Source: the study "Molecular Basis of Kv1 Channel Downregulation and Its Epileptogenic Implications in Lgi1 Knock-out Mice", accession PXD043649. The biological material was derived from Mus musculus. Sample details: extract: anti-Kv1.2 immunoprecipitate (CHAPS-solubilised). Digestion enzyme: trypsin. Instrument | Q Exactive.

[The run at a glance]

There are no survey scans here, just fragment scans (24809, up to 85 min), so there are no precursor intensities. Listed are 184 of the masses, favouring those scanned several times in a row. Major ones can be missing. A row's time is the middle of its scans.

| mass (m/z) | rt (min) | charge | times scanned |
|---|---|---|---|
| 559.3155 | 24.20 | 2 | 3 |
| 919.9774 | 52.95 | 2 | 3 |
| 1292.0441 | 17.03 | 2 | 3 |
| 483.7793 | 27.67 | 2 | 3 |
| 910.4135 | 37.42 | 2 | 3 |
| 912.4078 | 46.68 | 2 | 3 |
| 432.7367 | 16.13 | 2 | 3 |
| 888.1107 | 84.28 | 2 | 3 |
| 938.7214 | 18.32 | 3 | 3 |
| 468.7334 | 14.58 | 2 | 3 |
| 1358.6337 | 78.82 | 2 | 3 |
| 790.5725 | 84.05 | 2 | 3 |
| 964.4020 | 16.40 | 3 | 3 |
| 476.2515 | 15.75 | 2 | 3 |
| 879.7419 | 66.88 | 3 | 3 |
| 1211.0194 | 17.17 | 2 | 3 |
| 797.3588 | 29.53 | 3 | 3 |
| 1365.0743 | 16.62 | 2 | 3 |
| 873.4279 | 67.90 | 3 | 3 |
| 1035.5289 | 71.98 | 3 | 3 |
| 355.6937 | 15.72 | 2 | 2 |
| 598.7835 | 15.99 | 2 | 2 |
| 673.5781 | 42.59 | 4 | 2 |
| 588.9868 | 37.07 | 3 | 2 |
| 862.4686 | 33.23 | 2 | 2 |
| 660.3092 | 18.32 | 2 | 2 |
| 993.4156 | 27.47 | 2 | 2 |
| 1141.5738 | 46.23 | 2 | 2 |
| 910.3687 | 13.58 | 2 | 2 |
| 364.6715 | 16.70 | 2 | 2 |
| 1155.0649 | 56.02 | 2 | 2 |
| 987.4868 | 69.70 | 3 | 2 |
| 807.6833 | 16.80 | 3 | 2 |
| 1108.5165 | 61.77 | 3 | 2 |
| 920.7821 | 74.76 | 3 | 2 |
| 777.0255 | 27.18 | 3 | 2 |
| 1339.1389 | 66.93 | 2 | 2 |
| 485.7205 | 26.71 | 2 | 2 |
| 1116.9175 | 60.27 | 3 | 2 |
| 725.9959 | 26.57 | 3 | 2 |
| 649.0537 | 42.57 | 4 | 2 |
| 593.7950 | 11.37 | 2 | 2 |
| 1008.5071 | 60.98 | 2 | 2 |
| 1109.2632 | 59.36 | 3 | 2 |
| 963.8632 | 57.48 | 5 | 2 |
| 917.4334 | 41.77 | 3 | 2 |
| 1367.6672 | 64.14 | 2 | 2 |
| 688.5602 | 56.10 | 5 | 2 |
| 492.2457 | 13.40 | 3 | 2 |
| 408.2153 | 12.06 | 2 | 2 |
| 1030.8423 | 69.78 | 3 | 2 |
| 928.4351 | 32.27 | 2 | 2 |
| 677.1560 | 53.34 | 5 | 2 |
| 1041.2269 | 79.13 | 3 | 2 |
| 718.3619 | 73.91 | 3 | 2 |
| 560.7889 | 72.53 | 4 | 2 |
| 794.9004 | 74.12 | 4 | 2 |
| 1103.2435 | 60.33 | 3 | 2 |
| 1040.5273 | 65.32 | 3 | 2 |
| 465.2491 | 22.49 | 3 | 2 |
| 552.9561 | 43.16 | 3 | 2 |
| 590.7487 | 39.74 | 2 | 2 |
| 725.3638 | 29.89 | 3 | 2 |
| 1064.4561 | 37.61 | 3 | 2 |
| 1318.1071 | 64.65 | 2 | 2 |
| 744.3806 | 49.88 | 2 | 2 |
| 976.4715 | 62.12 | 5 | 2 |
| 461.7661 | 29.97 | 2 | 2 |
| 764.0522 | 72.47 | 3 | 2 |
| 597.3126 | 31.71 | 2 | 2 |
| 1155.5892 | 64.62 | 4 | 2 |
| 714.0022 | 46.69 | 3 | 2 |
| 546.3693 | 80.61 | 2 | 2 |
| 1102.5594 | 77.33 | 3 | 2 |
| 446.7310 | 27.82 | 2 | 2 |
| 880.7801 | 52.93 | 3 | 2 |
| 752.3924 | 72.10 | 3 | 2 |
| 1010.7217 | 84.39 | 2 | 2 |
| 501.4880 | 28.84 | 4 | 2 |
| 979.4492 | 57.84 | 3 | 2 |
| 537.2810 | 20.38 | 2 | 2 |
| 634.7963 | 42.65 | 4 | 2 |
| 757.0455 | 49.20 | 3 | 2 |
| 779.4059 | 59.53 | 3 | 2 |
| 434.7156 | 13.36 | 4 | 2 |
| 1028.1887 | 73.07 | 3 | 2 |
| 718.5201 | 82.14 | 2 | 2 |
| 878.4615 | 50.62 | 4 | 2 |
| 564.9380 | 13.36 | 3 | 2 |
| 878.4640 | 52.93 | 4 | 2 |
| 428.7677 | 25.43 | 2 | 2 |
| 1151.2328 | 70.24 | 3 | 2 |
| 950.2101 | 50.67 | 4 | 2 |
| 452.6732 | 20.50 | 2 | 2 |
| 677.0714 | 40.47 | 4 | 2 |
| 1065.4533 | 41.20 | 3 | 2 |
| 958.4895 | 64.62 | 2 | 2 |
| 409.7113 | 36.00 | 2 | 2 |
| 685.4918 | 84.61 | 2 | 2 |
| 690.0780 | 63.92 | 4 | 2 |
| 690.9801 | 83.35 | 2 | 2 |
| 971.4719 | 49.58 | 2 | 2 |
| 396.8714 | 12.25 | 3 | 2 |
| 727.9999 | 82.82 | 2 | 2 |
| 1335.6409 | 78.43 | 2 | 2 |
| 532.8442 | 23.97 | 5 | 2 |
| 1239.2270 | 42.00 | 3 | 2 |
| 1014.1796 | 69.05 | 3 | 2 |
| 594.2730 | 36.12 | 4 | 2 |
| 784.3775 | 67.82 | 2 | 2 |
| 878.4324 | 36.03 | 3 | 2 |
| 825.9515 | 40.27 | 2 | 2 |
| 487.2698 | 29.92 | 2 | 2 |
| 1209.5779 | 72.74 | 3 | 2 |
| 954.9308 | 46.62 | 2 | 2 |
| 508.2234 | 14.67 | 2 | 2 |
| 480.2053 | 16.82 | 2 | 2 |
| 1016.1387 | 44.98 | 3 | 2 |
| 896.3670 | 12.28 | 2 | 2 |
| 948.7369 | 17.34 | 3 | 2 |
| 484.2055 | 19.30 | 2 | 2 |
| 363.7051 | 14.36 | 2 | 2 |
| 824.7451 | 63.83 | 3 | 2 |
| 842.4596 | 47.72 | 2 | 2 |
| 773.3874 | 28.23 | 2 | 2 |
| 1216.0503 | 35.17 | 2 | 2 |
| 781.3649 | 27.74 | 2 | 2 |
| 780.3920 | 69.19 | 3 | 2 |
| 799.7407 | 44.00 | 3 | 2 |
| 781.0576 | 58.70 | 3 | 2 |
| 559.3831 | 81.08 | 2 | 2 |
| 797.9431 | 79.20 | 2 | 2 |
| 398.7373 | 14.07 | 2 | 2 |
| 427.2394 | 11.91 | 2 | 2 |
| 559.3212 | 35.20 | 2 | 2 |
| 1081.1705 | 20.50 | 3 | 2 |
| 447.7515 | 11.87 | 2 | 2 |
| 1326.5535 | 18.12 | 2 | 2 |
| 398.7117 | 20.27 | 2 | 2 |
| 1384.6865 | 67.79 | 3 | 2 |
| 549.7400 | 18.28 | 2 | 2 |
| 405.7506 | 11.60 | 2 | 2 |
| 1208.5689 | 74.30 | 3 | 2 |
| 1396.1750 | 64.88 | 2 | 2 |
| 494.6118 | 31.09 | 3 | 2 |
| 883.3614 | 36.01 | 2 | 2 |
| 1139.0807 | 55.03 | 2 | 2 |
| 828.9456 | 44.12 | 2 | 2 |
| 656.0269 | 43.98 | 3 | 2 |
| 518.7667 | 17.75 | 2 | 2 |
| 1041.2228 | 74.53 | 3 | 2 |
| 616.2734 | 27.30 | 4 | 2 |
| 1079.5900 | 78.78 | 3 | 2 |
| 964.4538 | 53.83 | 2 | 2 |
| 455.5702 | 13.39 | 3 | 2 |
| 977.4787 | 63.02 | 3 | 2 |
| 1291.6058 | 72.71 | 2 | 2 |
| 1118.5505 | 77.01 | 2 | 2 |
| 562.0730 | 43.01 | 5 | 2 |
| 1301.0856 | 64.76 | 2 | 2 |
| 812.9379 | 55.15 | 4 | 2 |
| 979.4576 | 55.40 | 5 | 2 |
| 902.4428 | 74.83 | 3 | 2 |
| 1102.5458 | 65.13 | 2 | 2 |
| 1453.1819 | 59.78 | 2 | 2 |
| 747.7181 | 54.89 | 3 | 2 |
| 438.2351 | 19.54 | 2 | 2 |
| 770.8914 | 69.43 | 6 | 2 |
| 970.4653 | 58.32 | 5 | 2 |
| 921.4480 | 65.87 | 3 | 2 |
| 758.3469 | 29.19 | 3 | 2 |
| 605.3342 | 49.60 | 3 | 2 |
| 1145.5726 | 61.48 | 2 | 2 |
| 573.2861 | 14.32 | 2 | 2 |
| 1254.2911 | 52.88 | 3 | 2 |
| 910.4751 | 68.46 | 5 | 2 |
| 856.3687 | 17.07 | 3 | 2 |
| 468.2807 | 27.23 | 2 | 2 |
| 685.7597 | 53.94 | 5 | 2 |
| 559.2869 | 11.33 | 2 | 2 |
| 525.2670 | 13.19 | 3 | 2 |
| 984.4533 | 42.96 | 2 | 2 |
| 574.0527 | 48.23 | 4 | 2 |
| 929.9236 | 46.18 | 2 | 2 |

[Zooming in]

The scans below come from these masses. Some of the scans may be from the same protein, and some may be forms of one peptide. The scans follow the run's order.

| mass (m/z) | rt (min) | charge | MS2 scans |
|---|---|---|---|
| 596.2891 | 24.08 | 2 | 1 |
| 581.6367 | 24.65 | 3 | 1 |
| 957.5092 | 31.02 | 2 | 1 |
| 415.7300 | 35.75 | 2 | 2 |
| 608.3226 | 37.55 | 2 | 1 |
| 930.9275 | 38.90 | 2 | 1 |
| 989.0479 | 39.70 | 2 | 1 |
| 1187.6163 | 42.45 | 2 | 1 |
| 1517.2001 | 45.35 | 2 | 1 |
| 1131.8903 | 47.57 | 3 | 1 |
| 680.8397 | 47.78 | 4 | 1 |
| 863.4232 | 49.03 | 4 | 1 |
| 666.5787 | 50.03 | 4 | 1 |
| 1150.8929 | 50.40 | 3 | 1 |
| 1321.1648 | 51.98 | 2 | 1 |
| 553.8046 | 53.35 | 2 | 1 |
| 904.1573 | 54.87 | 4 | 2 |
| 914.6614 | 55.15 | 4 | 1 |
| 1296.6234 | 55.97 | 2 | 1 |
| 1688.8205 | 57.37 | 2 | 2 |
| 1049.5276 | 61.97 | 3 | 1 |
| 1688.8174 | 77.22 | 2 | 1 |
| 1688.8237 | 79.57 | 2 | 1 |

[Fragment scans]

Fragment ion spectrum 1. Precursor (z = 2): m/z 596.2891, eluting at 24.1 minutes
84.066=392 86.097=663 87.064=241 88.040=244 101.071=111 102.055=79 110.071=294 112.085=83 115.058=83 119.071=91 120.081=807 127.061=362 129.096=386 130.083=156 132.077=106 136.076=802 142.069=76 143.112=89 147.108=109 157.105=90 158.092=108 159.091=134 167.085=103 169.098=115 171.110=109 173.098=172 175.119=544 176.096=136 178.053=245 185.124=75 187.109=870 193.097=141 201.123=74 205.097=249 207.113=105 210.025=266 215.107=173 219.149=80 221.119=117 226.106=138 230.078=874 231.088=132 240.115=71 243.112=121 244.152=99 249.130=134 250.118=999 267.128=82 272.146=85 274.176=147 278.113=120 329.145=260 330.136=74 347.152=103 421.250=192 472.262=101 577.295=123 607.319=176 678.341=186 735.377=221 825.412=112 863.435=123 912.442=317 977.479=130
Fragment assignments:
y1	175.119
y4	607.319
y5	735.377
y6	863.435
y7	977.479
b3	329.145
y1-NH3	158.092
a1	88.040
a2	187.109
imm(Q)	101.071
imm(R-NH3)	112.085
imm(F)	120.081
Ranking:
* DVNQQE(+57.02)FVR	medium
Protein: Small ribosomal subunit protein eS19 (Rps19, Q9CZX8), if the peptide is right

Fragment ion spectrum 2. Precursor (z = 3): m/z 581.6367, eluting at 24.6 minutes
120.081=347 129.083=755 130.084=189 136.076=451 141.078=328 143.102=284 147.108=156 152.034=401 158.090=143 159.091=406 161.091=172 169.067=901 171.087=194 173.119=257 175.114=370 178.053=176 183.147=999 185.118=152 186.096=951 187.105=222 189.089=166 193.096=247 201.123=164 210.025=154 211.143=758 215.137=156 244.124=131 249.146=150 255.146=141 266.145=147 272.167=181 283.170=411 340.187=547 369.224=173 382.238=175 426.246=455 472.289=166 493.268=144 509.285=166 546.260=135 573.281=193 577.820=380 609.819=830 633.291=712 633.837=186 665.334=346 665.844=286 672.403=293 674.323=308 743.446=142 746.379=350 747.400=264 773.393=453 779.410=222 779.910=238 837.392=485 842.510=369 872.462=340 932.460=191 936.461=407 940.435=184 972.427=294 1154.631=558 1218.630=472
Fragment assignments:
y3	369.224
y3 2+	185.118
y4	426.246
y5	573.281
y6	674.323
y7	837.392
y8	936.461
y10	1218.630
y10 2+	609.819
y13 2+	779.410
y5-CH4SO	509.285
y7-CH4SO	773.393
y8-CH4SO	872.462
y10-CH4SO	1154.631
y10-CH4SO 2+	577.820
y11-H2O 2+	665.334
a2	158.090
a3	255.146
PLE internal	340.187
imm(Y)	136.076
y13 2+ M+1	779.910
Ranking:
* GQPLEPK(+57.02)VYTM(+15.99)GPPR	medium

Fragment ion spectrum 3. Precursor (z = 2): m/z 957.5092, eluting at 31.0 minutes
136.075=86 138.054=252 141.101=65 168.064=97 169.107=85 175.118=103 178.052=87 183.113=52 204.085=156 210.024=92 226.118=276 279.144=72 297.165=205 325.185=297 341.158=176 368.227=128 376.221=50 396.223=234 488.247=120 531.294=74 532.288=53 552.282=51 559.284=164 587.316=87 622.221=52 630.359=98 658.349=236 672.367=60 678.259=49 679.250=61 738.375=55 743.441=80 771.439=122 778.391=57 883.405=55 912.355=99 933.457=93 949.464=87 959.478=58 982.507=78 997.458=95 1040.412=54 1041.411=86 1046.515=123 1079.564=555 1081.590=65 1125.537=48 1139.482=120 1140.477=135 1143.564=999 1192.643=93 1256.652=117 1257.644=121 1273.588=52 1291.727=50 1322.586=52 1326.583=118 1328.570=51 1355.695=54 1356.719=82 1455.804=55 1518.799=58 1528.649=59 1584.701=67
Fragment assignments:
y8	949.464
y9	1046.515
y10	1143.564
y11	1256.652
y13	1518.799
b4	396.223
b5	559.284
b6	658.349
b7	771.439
y10-CH4SO	1079.564
y12-CH4SO	1291.727
b3-H2O	279.144
a2	141.101
a4	368.227
a5	531.294
a6	630.359
a7	743.441
PQV internal	325.185
YVL internal	376.221
PQVY internal	488.247
PQVYV internal	587.316
imm(Y)	136.075
Ranking:
* APQVYVLPPPAEEM(+15.99)TKK	low
Protein: Igh protein (Igh, Q58E56), if the peptide is right

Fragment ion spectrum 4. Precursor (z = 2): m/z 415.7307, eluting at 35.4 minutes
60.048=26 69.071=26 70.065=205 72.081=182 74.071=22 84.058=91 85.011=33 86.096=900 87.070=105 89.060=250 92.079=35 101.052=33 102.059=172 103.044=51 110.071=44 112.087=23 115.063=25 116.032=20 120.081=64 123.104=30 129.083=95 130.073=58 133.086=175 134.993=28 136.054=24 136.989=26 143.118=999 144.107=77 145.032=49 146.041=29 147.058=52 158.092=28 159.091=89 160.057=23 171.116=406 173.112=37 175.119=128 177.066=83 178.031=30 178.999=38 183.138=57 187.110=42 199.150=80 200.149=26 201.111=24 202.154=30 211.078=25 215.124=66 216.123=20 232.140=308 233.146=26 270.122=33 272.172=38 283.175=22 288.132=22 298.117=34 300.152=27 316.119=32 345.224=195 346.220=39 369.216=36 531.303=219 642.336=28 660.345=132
Fragment assignments:
y1	175.119
y2	232.140
y3	345.224
y4	531.303
y5	660.345
b3	300.152
y1-NH3	158.092
y5-H2O	642.336
a2	143.118
imm(L/I)	86.096
imm(R-NH3)	112.087
imm(W)	159.091
Ranking:
* GLEWIGR	fairly high
Protein: Ighg protein (Ighg, Q8R3H6) (or a close relative)

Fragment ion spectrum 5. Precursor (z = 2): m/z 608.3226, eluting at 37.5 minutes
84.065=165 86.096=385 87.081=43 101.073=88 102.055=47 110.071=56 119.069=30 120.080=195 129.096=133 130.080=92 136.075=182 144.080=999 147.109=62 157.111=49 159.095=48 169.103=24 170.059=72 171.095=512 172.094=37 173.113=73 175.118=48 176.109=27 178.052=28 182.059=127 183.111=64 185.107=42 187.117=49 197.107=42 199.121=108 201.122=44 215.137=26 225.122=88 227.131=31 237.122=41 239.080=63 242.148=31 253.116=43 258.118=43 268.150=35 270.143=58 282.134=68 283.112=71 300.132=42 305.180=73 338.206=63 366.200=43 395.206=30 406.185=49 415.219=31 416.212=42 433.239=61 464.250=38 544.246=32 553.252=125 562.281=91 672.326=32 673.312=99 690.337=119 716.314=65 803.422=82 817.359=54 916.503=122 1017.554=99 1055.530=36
Fragment assignments:
y1	147.109
y3	305.180
y4	433.239
y5	562.281
y6	690.337
y7	803.422
y8	916.503
b2	300.132
y4-NH3	416.212
y6-H2O	672.326
y6-NH3	673.312
b3-H2O	395.206
imm(L/I)	86.096
imm(E)	102.055
Ranking:
* (+42.01)-WALLQEQGTK	medium
Protein: Keratin, type II cytoskeletal 6A (Krt6a, P50446) (or a close relative), a common contaminant, if the peptide is right

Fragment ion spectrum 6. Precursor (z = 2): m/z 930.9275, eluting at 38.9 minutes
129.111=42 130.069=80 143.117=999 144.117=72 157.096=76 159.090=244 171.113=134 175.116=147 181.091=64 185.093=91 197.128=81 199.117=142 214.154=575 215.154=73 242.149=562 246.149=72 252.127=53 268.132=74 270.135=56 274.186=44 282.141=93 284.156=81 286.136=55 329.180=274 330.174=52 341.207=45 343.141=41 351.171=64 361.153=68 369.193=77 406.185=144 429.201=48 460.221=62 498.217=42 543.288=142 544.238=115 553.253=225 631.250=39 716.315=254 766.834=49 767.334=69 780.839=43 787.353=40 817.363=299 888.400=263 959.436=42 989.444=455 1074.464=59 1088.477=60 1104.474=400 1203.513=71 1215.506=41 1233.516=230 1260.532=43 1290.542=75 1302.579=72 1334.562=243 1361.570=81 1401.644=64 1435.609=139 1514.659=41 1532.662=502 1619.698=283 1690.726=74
Fragment assignments:
y1	175.116
y2	274.186
y4	543.288
y9	1088.477
y10	1203.513
y11	1302.579
y12	1401.644
b3	361.153
b4	460.221
y3-NH3	429.201
b3-H2O	343.141
Ranking:
* VTC(+57.02)VVVDVSEDDPD(+57.02)VR	very low
* VTC(+57.02)VVVDVSE(+57.02)DDPDVR	very low
The doubt is over which residue is modified.
Protein: a variant or close relative of Ighg protein (Ighg, Q8R3H6), if the peptide is right

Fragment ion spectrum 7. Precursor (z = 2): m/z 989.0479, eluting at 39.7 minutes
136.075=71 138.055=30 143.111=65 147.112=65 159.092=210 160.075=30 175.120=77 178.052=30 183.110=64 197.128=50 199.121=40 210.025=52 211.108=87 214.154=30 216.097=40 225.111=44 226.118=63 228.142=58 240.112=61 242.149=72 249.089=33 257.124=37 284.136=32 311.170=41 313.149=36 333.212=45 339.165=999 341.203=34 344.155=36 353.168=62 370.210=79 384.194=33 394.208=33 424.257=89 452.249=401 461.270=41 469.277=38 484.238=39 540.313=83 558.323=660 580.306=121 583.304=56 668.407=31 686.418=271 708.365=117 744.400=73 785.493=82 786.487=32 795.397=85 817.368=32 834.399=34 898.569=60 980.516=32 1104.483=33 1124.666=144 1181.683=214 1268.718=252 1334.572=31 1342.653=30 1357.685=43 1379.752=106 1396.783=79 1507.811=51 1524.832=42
Fragment assignments:
y1	147.112
y3	333.212
y5	461.270
y6	558.323
y7	686.418
y9	898.569
b4	469.277
y6-H2O	540.313
y7-H2O	668.407
b2-NH3	211.108
b3-NH3	339.165
b4-NH3	452.249
b5-NH3	580.306
b6-NH3	708.365
QL-CO internal	214.154
GAS internal	216.097
QP internal	226.118
QL internal	242.149
QQ internal	257.124
PGAS internal	313.149
QLQ internal	370.210
Ranking:
* QVQLQQPGAELVKPGASVK	fairly high
Protein: Ig heavy chain V region 1-72 (Ighv1-72, P06328) (or a close relative)

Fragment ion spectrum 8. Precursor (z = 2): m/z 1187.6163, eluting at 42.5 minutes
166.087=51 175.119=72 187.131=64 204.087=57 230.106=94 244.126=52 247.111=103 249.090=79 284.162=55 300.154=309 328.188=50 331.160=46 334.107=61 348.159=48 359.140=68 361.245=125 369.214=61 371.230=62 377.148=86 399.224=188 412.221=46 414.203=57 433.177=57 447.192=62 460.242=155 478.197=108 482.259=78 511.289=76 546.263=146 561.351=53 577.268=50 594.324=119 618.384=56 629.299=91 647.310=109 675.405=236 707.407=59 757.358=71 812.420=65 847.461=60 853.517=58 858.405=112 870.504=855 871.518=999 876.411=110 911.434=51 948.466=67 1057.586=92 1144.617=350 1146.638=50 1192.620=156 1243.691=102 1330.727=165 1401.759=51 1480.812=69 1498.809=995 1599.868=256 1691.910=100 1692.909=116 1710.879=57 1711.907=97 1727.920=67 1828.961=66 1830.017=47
Fragment assignments:
y3	361.245
y5	561.351
y6	618.384
y7	675.405
y9	871.518
y10	1057.586
y11	1144.617
y12	1243.691
y13	1330.727
y14	1401.759
y15	1498.809
y16	1599.868
y17	1727.920
y18	1828.961
b3	300.154
b4	399.224
b5	546.263
b6	647.310
b8	876.411
y9-H2O	853.517
y15-H2O	1480.812
y17-NH3	1710.879
b5-CH4SO	482.259
b6-H2O	629.299
b7-H2O	757.358
b8-CH4SO	812.420
b8-H2O	858.405
a4	371.230
VM(+15.99) internal	247.111
M(+15.99)T internal	249.090
DIV internal	328.188
TQT internal	331.160
VM(+15.99)T internal	348.159
M(+15.99)TQ-H2O internal	359.140
M(+15.99)TQ internal	377.148
PVGGT internal	412.221
M(+15.99)TQT internal	478.197
PVGGTV internal	511.289
Ranking:
* ADIVM(+15.99)TQTPASVSE(+57.02)PVGGTVTIK	fairly high

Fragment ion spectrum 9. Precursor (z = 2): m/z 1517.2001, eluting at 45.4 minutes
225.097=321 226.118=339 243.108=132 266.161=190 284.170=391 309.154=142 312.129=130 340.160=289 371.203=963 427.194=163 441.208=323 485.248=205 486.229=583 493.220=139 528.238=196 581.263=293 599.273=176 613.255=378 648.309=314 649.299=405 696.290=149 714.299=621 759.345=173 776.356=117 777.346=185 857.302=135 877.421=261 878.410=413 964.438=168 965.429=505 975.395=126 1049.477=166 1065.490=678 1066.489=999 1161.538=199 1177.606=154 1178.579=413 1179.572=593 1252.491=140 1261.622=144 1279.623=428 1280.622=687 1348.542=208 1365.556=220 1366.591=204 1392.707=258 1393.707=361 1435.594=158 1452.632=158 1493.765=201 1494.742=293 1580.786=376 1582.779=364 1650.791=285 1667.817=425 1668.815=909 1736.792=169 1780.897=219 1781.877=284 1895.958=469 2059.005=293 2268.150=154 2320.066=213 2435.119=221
Fragment assignments:
y2	284.170
y3	371.203
y4	485.248
y5	648.309
y6	776.356
y7	877.421
y8	964.438
y9	1065.490
y10	1178.579
y11	1279.623
y12	1392.707
y13	1493.765
y14	1580.786
y15	1667.817
y16	1780.897
b4	441.208
b5	528.238
b6	599.273
b7	714.299
b9	975.395
b11	1252.491
b12	1365.556
y2-H2O	266.161
y6-NH3	759.345
y10-NH3	1161.538
y11-H2O	1261.622
y15-NH3	1650.791
b3-H2O	309.154
b6-H2O	581.263
b7-H2O	696.290
b8-NH3	857.302
b12-NH3	1348.542
b13-NH3	1435.594
SH internal	225.097
PQ internal	226.118
QN internal	243.108
PQN internal	340.160
PQNS internal	427.194
PQNSAD internal	613.255
y9 M+1	1066.489
y11 M+1	1280.622
y12 M+1	1393.707
y15 M+1	1668.815
Ranking:
* TPQNSADC(+57.02)TYNLSSTLTLTSTQYNSHK as its M+1 isotope	low
* TPQNSADC(+57.02)TYN(+0.98)LSSTLTLTSTQYNSHK	very low

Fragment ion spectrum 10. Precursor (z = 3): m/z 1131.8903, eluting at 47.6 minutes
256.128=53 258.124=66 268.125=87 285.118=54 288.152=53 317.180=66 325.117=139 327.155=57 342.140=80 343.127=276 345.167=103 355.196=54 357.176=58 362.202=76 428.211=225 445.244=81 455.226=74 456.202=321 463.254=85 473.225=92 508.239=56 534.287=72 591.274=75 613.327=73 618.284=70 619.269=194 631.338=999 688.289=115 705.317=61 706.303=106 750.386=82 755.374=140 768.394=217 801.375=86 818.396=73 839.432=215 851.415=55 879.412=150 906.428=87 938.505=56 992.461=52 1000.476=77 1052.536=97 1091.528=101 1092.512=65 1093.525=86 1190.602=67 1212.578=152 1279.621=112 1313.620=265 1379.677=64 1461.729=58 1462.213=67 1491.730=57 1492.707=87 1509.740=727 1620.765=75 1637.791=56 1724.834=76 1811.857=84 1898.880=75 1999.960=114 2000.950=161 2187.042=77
Fragment assignments:
y3	362.202
y4	463.254
y5	534.287
y6	631.338
y7	768.394
y8	839.432
y9	938.505
y10	1052.536
y11	1212.578
y12	1313.620
y14	1509.740
y14 2+	755.374
y15	1637.791
y16	1724.834
y17	1811.857
y17 2+	906.428
y18	1898.880
y19	1999.960
y19 2+	1000.476
y21 2+	1093.525
y25 2+	1279.621
y27 2+	1379.677
b5	473.225
y4-H2O	445.244
y6-H2O	613.327
y7-H2O	750.386
y14-H2O	1491.730
y14-NH3	1492.707
y15-NH3	1620.765
b3-H2O	285.118
b4-H2O	342.140
b4-NH3	343.127
b5-H2O	455.226
b5-NH3	456.202
b6-H2O	618.284
b6-NH3	619.269
b7-H2O	705.317
b7-NH3	706.303
b8-H2O	818.396
b10-H2O	992.461
b11-H2O	1091.528
b11-NH3	1092.512
b12-H2O	1190.602
SLS internal	288.152
y19 M+1	2000.950
Ranking:
* QSSGLYSLSSVVSVTSSSQPVTC(+57.02)NVAHPATNTK	high

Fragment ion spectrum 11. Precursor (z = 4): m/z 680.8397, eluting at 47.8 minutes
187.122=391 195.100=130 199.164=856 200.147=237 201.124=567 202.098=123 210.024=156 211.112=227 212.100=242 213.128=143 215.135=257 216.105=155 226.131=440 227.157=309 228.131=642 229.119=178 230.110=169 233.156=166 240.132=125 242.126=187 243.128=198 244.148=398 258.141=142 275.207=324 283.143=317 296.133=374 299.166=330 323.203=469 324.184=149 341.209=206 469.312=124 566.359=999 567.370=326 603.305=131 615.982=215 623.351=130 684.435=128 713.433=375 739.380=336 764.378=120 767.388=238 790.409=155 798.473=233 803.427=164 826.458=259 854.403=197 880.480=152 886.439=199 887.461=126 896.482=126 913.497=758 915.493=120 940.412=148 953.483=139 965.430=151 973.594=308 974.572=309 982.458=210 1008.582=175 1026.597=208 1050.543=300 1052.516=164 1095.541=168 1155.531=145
Fragment assignments:
y2	275.207
y5	739.380
y6	854.403
y7	982.458
y8	1095.541
y12 2+	790.409
b2	228.131
b3	299.166
y7-NH3	965.430
b2-NH3	211.112
Ranking:
* VQALEEANND(+57.02)LENKIQDWYDKK	very low
* VQALE(+57.02)EANNDLENKIQDWYDKK	very low
* VQALEE(+57.02)ANNDLENKIQDWYDKK	very low
The doubt is over which residue is modified.
Protein: Keratin, type I cytoskeletal 9 (KRT9, P35527, Homo sapiens) (or a close relative), a common contaminant, if the peptide is right

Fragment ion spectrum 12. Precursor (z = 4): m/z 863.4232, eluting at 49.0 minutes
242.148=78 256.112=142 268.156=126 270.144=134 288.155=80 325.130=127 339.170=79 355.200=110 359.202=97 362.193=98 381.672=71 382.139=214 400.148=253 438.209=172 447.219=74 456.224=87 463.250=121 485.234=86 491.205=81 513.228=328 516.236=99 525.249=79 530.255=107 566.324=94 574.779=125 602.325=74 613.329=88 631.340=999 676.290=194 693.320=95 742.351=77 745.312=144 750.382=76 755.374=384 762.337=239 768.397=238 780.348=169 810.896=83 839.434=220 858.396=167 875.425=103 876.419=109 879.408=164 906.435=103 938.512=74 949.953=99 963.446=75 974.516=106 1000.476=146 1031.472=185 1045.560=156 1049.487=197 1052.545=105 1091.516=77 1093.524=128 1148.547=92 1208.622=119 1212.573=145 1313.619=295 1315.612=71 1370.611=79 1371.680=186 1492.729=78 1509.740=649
Relative to scan 10, this peptide measures about 57.01 Da heavier. Recurring here: that scan's y10, y11, y12, y14, y14 2+, y17 2+, y19 2+ and y21 2+.
Fragment assignments:
y4	463.250
y6	631.340
y7	768.397
y8	839.434
y10	1052.545
y11	1212.573
y12	1313.619
y14	1509.740
y14 2+	755.374
y17 2+	906.435
y18 2+	949.953
y19 2+	1000.476
y21 2+	1093.524
b5	530.255
b6	693.320
b7	780.348
y6-H2O	613.329
y7-H2O	750.382
y14-NH3	1492.729
y15-NH3 2+	810.896
b4-NH3	400.148
b5-NH3	513.228
b6-NH3	676.290
b7-H2O	762.337
b8-H2O	875.425
b9-NH3	963.446
b10-H2O	1049.487
b11-H2O	1148.547
PAT internal	270.144
SLS internal	288.155
PATNT internal	485.234
Ranking:
* (+57.02)-QSSGLYSLSSVVSVTSSSQPVTC(+57.02)NVAHPATNTK	low

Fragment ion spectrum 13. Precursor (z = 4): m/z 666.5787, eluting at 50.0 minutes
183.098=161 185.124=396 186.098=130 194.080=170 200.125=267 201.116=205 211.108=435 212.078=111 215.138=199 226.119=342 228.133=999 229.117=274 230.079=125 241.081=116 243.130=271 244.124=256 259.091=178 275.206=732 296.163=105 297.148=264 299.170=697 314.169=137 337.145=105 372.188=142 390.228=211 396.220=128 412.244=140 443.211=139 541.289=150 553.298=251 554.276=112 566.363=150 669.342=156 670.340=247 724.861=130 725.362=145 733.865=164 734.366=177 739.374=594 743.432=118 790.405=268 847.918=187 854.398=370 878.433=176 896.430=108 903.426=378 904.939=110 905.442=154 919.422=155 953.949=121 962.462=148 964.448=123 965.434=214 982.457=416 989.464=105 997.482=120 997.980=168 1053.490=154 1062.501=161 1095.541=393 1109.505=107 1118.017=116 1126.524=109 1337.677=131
Fragment assignments:
y2	275.206
y3	390.228
y4	553.298
y5	739.374
y6	854.398
y7	982.457
y8	1095.541
y10	1337.677
y10 2+	669.342
y11 2+	733.865
y12 2+	790.405
y13 2+	847.918
y14 2+	904.939
y16 2+	997.482
y18 2+	1126.524
b2	228.133
b3	299.170
b6	670.340
b16 2+	905.442
y7-H2O	964.448
y7-NH3	965.434
y11-H2O 2+	724.861
y17-NH3 2+	1053.490
y18-NH3 2+	1118.017
b2-NH3	211.108
b17-H2O 2+	953.949
LE-CO internal	215.138
DL internal	229.117
EE-H2O internal	241.081
LE internal	243.130
EE internal	259.091
ALE internal	314.169
ENK internal	372.188
ALEE internal	443.211
y11-H2O 2+ M+1	725.362
y11 2+ M+1	734.366
y16 2+ M+1	997.980
Ranking:
* VQALEEANNDLENKIQDWYDKK	high
Protein: Keratin, type I cytoskeletal 9 (KRT9, P35527, Homo sapiens) (or a close relative), a common contaminant

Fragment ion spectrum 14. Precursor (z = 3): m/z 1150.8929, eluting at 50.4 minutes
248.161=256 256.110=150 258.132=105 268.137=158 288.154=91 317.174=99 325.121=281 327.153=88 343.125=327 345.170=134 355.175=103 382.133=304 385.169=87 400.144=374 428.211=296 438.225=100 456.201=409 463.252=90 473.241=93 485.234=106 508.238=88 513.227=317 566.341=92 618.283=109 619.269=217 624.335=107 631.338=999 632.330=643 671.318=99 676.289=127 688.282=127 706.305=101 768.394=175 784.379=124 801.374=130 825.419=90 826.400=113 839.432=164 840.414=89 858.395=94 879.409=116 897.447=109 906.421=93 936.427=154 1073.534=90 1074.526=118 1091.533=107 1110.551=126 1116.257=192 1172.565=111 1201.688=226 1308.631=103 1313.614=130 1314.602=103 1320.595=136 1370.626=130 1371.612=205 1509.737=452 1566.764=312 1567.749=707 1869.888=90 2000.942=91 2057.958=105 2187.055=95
Fragment assignments: none made
Ranking: unknown

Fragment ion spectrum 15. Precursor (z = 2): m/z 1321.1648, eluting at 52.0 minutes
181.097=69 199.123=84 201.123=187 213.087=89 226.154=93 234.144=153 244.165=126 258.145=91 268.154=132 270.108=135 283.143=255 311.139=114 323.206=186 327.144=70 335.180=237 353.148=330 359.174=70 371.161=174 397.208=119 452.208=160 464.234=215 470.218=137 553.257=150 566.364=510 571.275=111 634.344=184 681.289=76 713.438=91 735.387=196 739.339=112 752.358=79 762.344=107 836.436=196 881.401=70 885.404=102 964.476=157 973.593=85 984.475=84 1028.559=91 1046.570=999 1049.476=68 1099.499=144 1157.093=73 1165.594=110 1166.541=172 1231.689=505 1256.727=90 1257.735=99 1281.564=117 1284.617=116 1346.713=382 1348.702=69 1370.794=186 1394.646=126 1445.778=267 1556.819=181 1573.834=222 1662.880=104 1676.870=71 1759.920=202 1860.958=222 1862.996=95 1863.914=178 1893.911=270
Fragment assignments:
y2	234.144
y4	464.234
y6	634.344
y7	735.387
y8	836.436
y10	1046.570
y12	1231.689
y13	1346.713
y14	1445.778
y15	1573.834
y16	1759.920
y17	1860.958
y22 2+	1165.594
b2	311.139
b6	681.289
b8	881.401
y10-H2O	1028.559
y15-NH3	1556.819
y22-NH3 2+	1157.093
b7-H2O	762.344
b9-H2O	1049.476
a2	283.143
TV internal	201.123
PD internal	213.087
KP internal	226.154
GTV internal	258.145
PDG internal	270.108
PDGTVT internal	571.275
Ranking:
* YFPDGTVTWQVDGKPLTTGIETSK as its M+1 isotope	fairly high

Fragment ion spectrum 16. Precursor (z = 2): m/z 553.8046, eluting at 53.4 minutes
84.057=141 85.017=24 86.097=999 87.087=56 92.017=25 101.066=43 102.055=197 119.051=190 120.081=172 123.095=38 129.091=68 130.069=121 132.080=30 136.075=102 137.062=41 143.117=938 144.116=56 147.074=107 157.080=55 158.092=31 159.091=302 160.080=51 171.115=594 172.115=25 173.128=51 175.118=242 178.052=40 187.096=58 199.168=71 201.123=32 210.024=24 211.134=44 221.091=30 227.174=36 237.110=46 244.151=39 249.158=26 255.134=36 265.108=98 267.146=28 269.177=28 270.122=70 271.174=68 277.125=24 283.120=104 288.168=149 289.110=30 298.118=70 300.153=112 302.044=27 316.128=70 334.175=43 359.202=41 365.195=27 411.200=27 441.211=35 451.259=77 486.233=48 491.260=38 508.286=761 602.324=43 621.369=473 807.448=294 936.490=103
Against scan 4, this peptide measures about 276.15 Da heavier. The peaks in common include that scan's b3. Moved by the same mass: that scan's y2 to 508.286 (y4 here), y3 to 621.369 (y5 here), y4 to 807.448 (y6 here), y5 to 936.490 (y7 here).
Fragment assignments:
y4	508.286
y5	621.369
y6	807.448
y7	936.490
b2	171.115
b3	300.153
b4	486.233
y4-NH3	491.260
a2	143.117
EW-H2O internal	298.118
EW internal	316.128
imm(L/I)	86.097
imm(E)	102.055
imm(Y)	136.075
imm(W)	159.091
Ranking:
* GLEWIGRIY	high
Protein: a variant or close relative of Ighg protein (Ighg, Q8R3H6)

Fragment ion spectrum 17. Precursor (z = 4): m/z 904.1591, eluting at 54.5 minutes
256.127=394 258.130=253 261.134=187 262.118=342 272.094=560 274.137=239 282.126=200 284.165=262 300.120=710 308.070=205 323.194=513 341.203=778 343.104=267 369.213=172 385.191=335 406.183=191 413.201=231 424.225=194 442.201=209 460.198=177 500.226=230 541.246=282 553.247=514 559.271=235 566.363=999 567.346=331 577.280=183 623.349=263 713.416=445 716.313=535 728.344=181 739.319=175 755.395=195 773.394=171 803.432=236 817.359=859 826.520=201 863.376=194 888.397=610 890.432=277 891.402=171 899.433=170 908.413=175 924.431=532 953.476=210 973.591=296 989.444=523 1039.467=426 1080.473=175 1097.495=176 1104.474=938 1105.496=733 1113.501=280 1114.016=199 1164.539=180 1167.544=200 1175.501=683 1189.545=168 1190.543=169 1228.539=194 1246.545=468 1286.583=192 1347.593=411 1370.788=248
Fragment assignments:
y6	739.319
y8	924.431
y25 3+	989.444
b3	274.137
b8	908.413
b3-H2O	256.127
b4-H2O	369.213
Ranking:
* SVSLTC(+57.02)M(+15.99)INGFYPSDISVEW(+15.99)EKNGKAEDNYK	very low
* SVSLTC(+57.02)M(+15.99)INGFYP(+15.99)SDISVEWEKNGKAEDNYK	very low
The doubt is over which residue is modified.

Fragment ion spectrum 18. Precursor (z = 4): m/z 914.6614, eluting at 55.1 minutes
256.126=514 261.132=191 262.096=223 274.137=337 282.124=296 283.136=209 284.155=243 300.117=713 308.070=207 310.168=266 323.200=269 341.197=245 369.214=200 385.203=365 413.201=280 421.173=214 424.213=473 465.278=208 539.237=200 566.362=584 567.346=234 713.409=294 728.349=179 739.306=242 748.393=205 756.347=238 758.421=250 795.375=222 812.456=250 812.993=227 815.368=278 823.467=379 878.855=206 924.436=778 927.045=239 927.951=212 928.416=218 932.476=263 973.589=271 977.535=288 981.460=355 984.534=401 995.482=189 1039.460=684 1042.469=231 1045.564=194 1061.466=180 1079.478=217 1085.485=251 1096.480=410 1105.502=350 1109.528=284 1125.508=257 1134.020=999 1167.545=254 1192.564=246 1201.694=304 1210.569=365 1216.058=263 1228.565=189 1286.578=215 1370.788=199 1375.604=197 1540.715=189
Fragment assignments:
y2	310.168
y3	424.213
y4	539.237
y6	739.306
y9	1096.480
y18 2+	1085.485
y19 2+	1134.020
y19 3+	756.347
b3	274.137
b10	1079.478
y19-NH3 2+	1125.508
b3-H2O	256.126
b4-H2O	369.214
b10-H2O	1061.466
PSD internal	300.117
PSDI internal	413.201
Ranking:
* SVSLTC(+57.02)M(+15.99)INGFYPSDISVEWEKNGK(+58.01)AEDNYK	very low
* SVSLTC(+57.02)M(+15.99)INGFYPSDISVEWEK(+58.01)NGKAEDNYK	very low
The doubt is over which residue is modified.

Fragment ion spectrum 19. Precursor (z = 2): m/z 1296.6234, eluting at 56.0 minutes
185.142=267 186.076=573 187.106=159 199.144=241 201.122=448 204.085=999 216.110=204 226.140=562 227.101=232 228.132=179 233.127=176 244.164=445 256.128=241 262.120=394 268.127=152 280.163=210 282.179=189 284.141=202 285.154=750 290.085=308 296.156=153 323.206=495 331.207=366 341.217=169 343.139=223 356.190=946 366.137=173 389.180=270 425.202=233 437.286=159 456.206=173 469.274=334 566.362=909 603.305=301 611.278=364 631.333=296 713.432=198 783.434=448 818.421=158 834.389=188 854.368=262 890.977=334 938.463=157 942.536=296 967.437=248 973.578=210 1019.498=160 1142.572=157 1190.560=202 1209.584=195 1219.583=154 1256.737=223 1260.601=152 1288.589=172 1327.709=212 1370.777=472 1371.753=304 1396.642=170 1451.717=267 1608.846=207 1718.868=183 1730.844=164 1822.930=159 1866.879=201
Fragment assignments:
y3	425.202
y4	611.278
y6	854.368
y7	967.437
y9	1209.584
y11	1451.717
b2	285.154
b3	356.190
b4	469.274
b2-NH3	268.127
Ranking:
* (+57.02)-VQALEEANNDLENKIQDWYDK	very low
Protein: Keratin, type I cytoskeletal 9 (KRT9, P35527, Homo sapiens) (or a close relative), a common contaminant, if the peptide is right

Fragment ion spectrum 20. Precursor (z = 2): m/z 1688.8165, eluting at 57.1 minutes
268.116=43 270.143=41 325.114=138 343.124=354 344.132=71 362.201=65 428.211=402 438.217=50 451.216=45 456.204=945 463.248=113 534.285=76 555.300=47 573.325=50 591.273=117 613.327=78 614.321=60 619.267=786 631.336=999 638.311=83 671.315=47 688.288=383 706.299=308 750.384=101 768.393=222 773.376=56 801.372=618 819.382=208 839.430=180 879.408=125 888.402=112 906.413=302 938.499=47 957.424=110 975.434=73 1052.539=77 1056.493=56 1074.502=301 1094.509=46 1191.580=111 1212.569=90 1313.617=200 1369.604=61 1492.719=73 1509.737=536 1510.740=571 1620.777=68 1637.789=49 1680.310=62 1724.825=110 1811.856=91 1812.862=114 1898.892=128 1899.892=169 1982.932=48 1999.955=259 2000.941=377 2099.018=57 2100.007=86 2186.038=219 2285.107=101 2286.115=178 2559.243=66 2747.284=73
Against scan 10, the neutral mass is about 17.03 Da lighter. Shared peaks include that scan's y10, y11, y12, y14, y15, y16, y17 and y18. Moved by the same mass: that scan's b5 to 456.204.
Fragment assignments:
y3	362.201
y4	463.248
y5	534.285
y6	631.336
y7	768.393
y8	839.430
y9	938.499
y10	1052.539
y11	1212.569
y12	1313.617
y14	1509.737
y15	1637.789
y16	1724.825
y17	1811.856
y18	1898.892
y20	2099.018
y21	2186.038
y22	2285.107
b4	343.124
b5	456.204
b6	619.267
b7	706.299
b8	819.382
b9	906.413
b12	1191.580
y6-H2O	613.327
y7-H2O	750.384
y14-NH3	1492.719
y15-NH3	1620.777
b4-H2O	325.114
b7-H2O	688.288
b8-H2O	801.372
b9-H2O	888.402
b10-H2O	975.434
b11-H2O	1074.502
a5	428.211
a6	591.273
PAT internal	270.143
YSLS internal	451.216
PVTC(+57.02)NV internal	671.315
y14 M+1	1510.740
y17 M+1	1812.862
y18 M+1	1899.892
y20 M+1	2100.007
y22 M+1	2286.115
Ranking:
* (-17.03)-QSSGLYSLSSVVSVTSSSQPVTC(+57.02)NVAHPATNTK	high

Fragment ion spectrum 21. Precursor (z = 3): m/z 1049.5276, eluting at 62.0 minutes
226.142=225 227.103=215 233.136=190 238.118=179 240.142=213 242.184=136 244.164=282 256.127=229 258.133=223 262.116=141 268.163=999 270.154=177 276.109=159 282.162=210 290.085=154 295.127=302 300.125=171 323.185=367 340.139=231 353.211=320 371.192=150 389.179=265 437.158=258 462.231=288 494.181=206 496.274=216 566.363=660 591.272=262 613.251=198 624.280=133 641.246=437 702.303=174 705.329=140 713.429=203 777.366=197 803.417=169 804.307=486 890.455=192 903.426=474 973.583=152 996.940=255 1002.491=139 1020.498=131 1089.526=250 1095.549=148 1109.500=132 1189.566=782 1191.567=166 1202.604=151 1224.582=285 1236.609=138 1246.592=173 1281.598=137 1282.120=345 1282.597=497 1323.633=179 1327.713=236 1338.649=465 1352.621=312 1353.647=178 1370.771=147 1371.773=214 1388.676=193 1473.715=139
Fragment assignments: none made
Ranking: none found

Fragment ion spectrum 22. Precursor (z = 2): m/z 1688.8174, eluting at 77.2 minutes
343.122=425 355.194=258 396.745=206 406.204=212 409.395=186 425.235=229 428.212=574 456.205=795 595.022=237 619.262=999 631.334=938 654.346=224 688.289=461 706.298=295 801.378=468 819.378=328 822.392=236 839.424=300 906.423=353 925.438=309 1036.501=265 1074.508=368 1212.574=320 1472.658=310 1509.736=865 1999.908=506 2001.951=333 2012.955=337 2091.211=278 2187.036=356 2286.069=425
Fragment assignments:
y6	631.334
y8	839.424
y11	1212.574
y14	1509.736
y19	1999.908
b4	343.122
b5	456.205
b6	619.262
b7	706.298
b8	819.378
b9	906.423
y8-NH3	822.392
b7-H2O	688.289
b8-H2O	801.378
b11-H2O	1074.508
a5	428.212
Ranking:
* Q(-17.03)SSGLYSLSSVVSVTSSSQPVTC(+57.02)NVAHPATNTK	very low

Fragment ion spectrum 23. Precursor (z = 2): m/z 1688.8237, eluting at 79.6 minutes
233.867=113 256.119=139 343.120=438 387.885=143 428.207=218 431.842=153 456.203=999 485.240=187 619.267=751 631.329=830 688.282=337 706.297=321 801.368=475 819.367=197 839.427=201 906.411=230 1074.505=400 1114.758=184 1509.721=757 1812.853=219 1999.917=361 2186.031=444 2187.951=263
Fragment assignments:
y6	631.329
y8	839.427
y14	1509.721
y19	1999.917
y21	2186.031
b4	343.120
b5	456.203
b6	619.267
b7	706.297
b8	819.367
b9	906.411
b7-H2O	688.282
b8-H2O	801.368
b11-H2O	1074.505
a5	428.207
Ranking:
* Q(-17.03)SSGLYSLSSVVSVTSSSQPVTC(+57.02)NVAHPATNTK	very low

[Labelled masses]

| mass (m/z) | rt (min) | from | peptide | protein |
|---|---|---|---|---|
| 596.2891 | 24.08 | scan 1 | DVNQQE(+57.02)FVR (uncertain) | Rps19, if the peptide is right |
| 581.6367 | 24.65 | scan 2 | GQPLEPK(+57.02)VYTM(+15.99)GPPR (uncertain) | - |
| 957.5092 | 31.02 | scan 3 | APQVYVLPPPAEEM(+15.99)TKK (only a guess) | Igh, if the peptide is right |
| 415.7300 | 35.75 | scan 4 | GLEWIGR | Ighg (or a close relative) |
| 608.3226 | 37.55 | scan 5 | (+42.01)-WALLQEQGTK (uncertain) | Krt6a (or a close relative), a contaminant, if the peptide is right |
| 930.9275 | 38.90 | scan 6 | VTC(+57.02)VVVDVSEDDPD(+57.02)VR (only a guess) | a variant or close relative of Ighg, if the peptide is right |
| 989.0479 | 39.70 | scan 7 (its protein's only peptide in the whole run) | QVQLQQPGAELVKPGASVK | Ighv1-72 (or a close relative) (rests on one peptide) |
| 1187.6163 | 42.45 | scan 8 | ADIVM(+15.99)TQTPASVSE(+57.02)PVGGTVTIK | - |
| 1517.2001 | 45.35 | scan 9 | TPQNSADC(+57.02)TYNLSSTLTLTSTQYNSHK as its M+1 isotope (only a guess) | - |
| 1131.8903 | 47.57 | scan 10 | QSSGLYSLSSVVSVTSSSQPVTC(+57.02)NVAHPATNTK | - |
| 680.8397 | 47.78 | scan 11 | VQALEEANND(+57.02)LENKIQDWYDKK (only a guess) | KRT9 of Homo sapiens (or a close relative), a contaminant, if the peptide is right |
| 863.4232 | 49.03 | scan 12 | (+57.02)-QSSGLYSLSSVVSVTSSSQPVTC(+57.02)NVAHPATNTK (uncertain) | - |
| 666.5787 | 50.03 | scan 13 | VQALEEANNDLENKIQDWYDKK | KRT9 of Homo sapiens (or a close relative), a contaminant |
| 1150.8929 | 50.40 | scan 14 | unknown | - |
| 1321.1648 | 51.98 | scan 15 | YFPDGTVTWQVDGKPLTTGIETSK as its M+1 isotope | - |
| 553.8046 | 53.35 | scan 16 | GLEWIGRIY | a variant or close relative of Ighg |
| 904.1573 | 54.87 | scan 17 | SVSLTC(+57.02)M(+15.99)INGFYPSDISVEW(+15.99)EKNGKAEDNYK (only a guess) | - |
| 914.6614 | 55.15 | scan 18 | SVSLTC(+57.02)M(+15.99)INGFYPSDISVEWEKNGK(+58.01)AEDNYK (only a guess) | - |
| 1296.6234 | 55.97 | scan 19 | (+57.02)-VQALEEANNDLENKIQDWYDK (only a guess) | KRT9 of Homo sapiens (or a close relative), a contaminant, if the peptide is right |
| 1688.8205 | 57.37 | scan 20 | (-17.03)-QSSGLYSLSSVVSVTSSSQPVTC(+57.02)NVAHPATNTK | - |
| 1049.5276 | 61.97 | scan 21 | unknown | - |
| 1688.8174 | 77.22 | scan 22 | Q(-17.03)SSGLYSLSSVVSVTSSSQPVTC(+57.02)NVAHPATNTK (only a guess) | - |
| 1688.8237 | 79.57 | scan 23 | Q(-17.03)SSGLYSLSSVVSVTSSSQPVTC(+57.02)NVAHPATNTK (only a guess) | - |

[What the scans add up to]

- Scans 4 and 16: 2 peptides of Ighg protein (Ighg, Q8R3H6) or of its close relatives. Scan 6 may belong here too.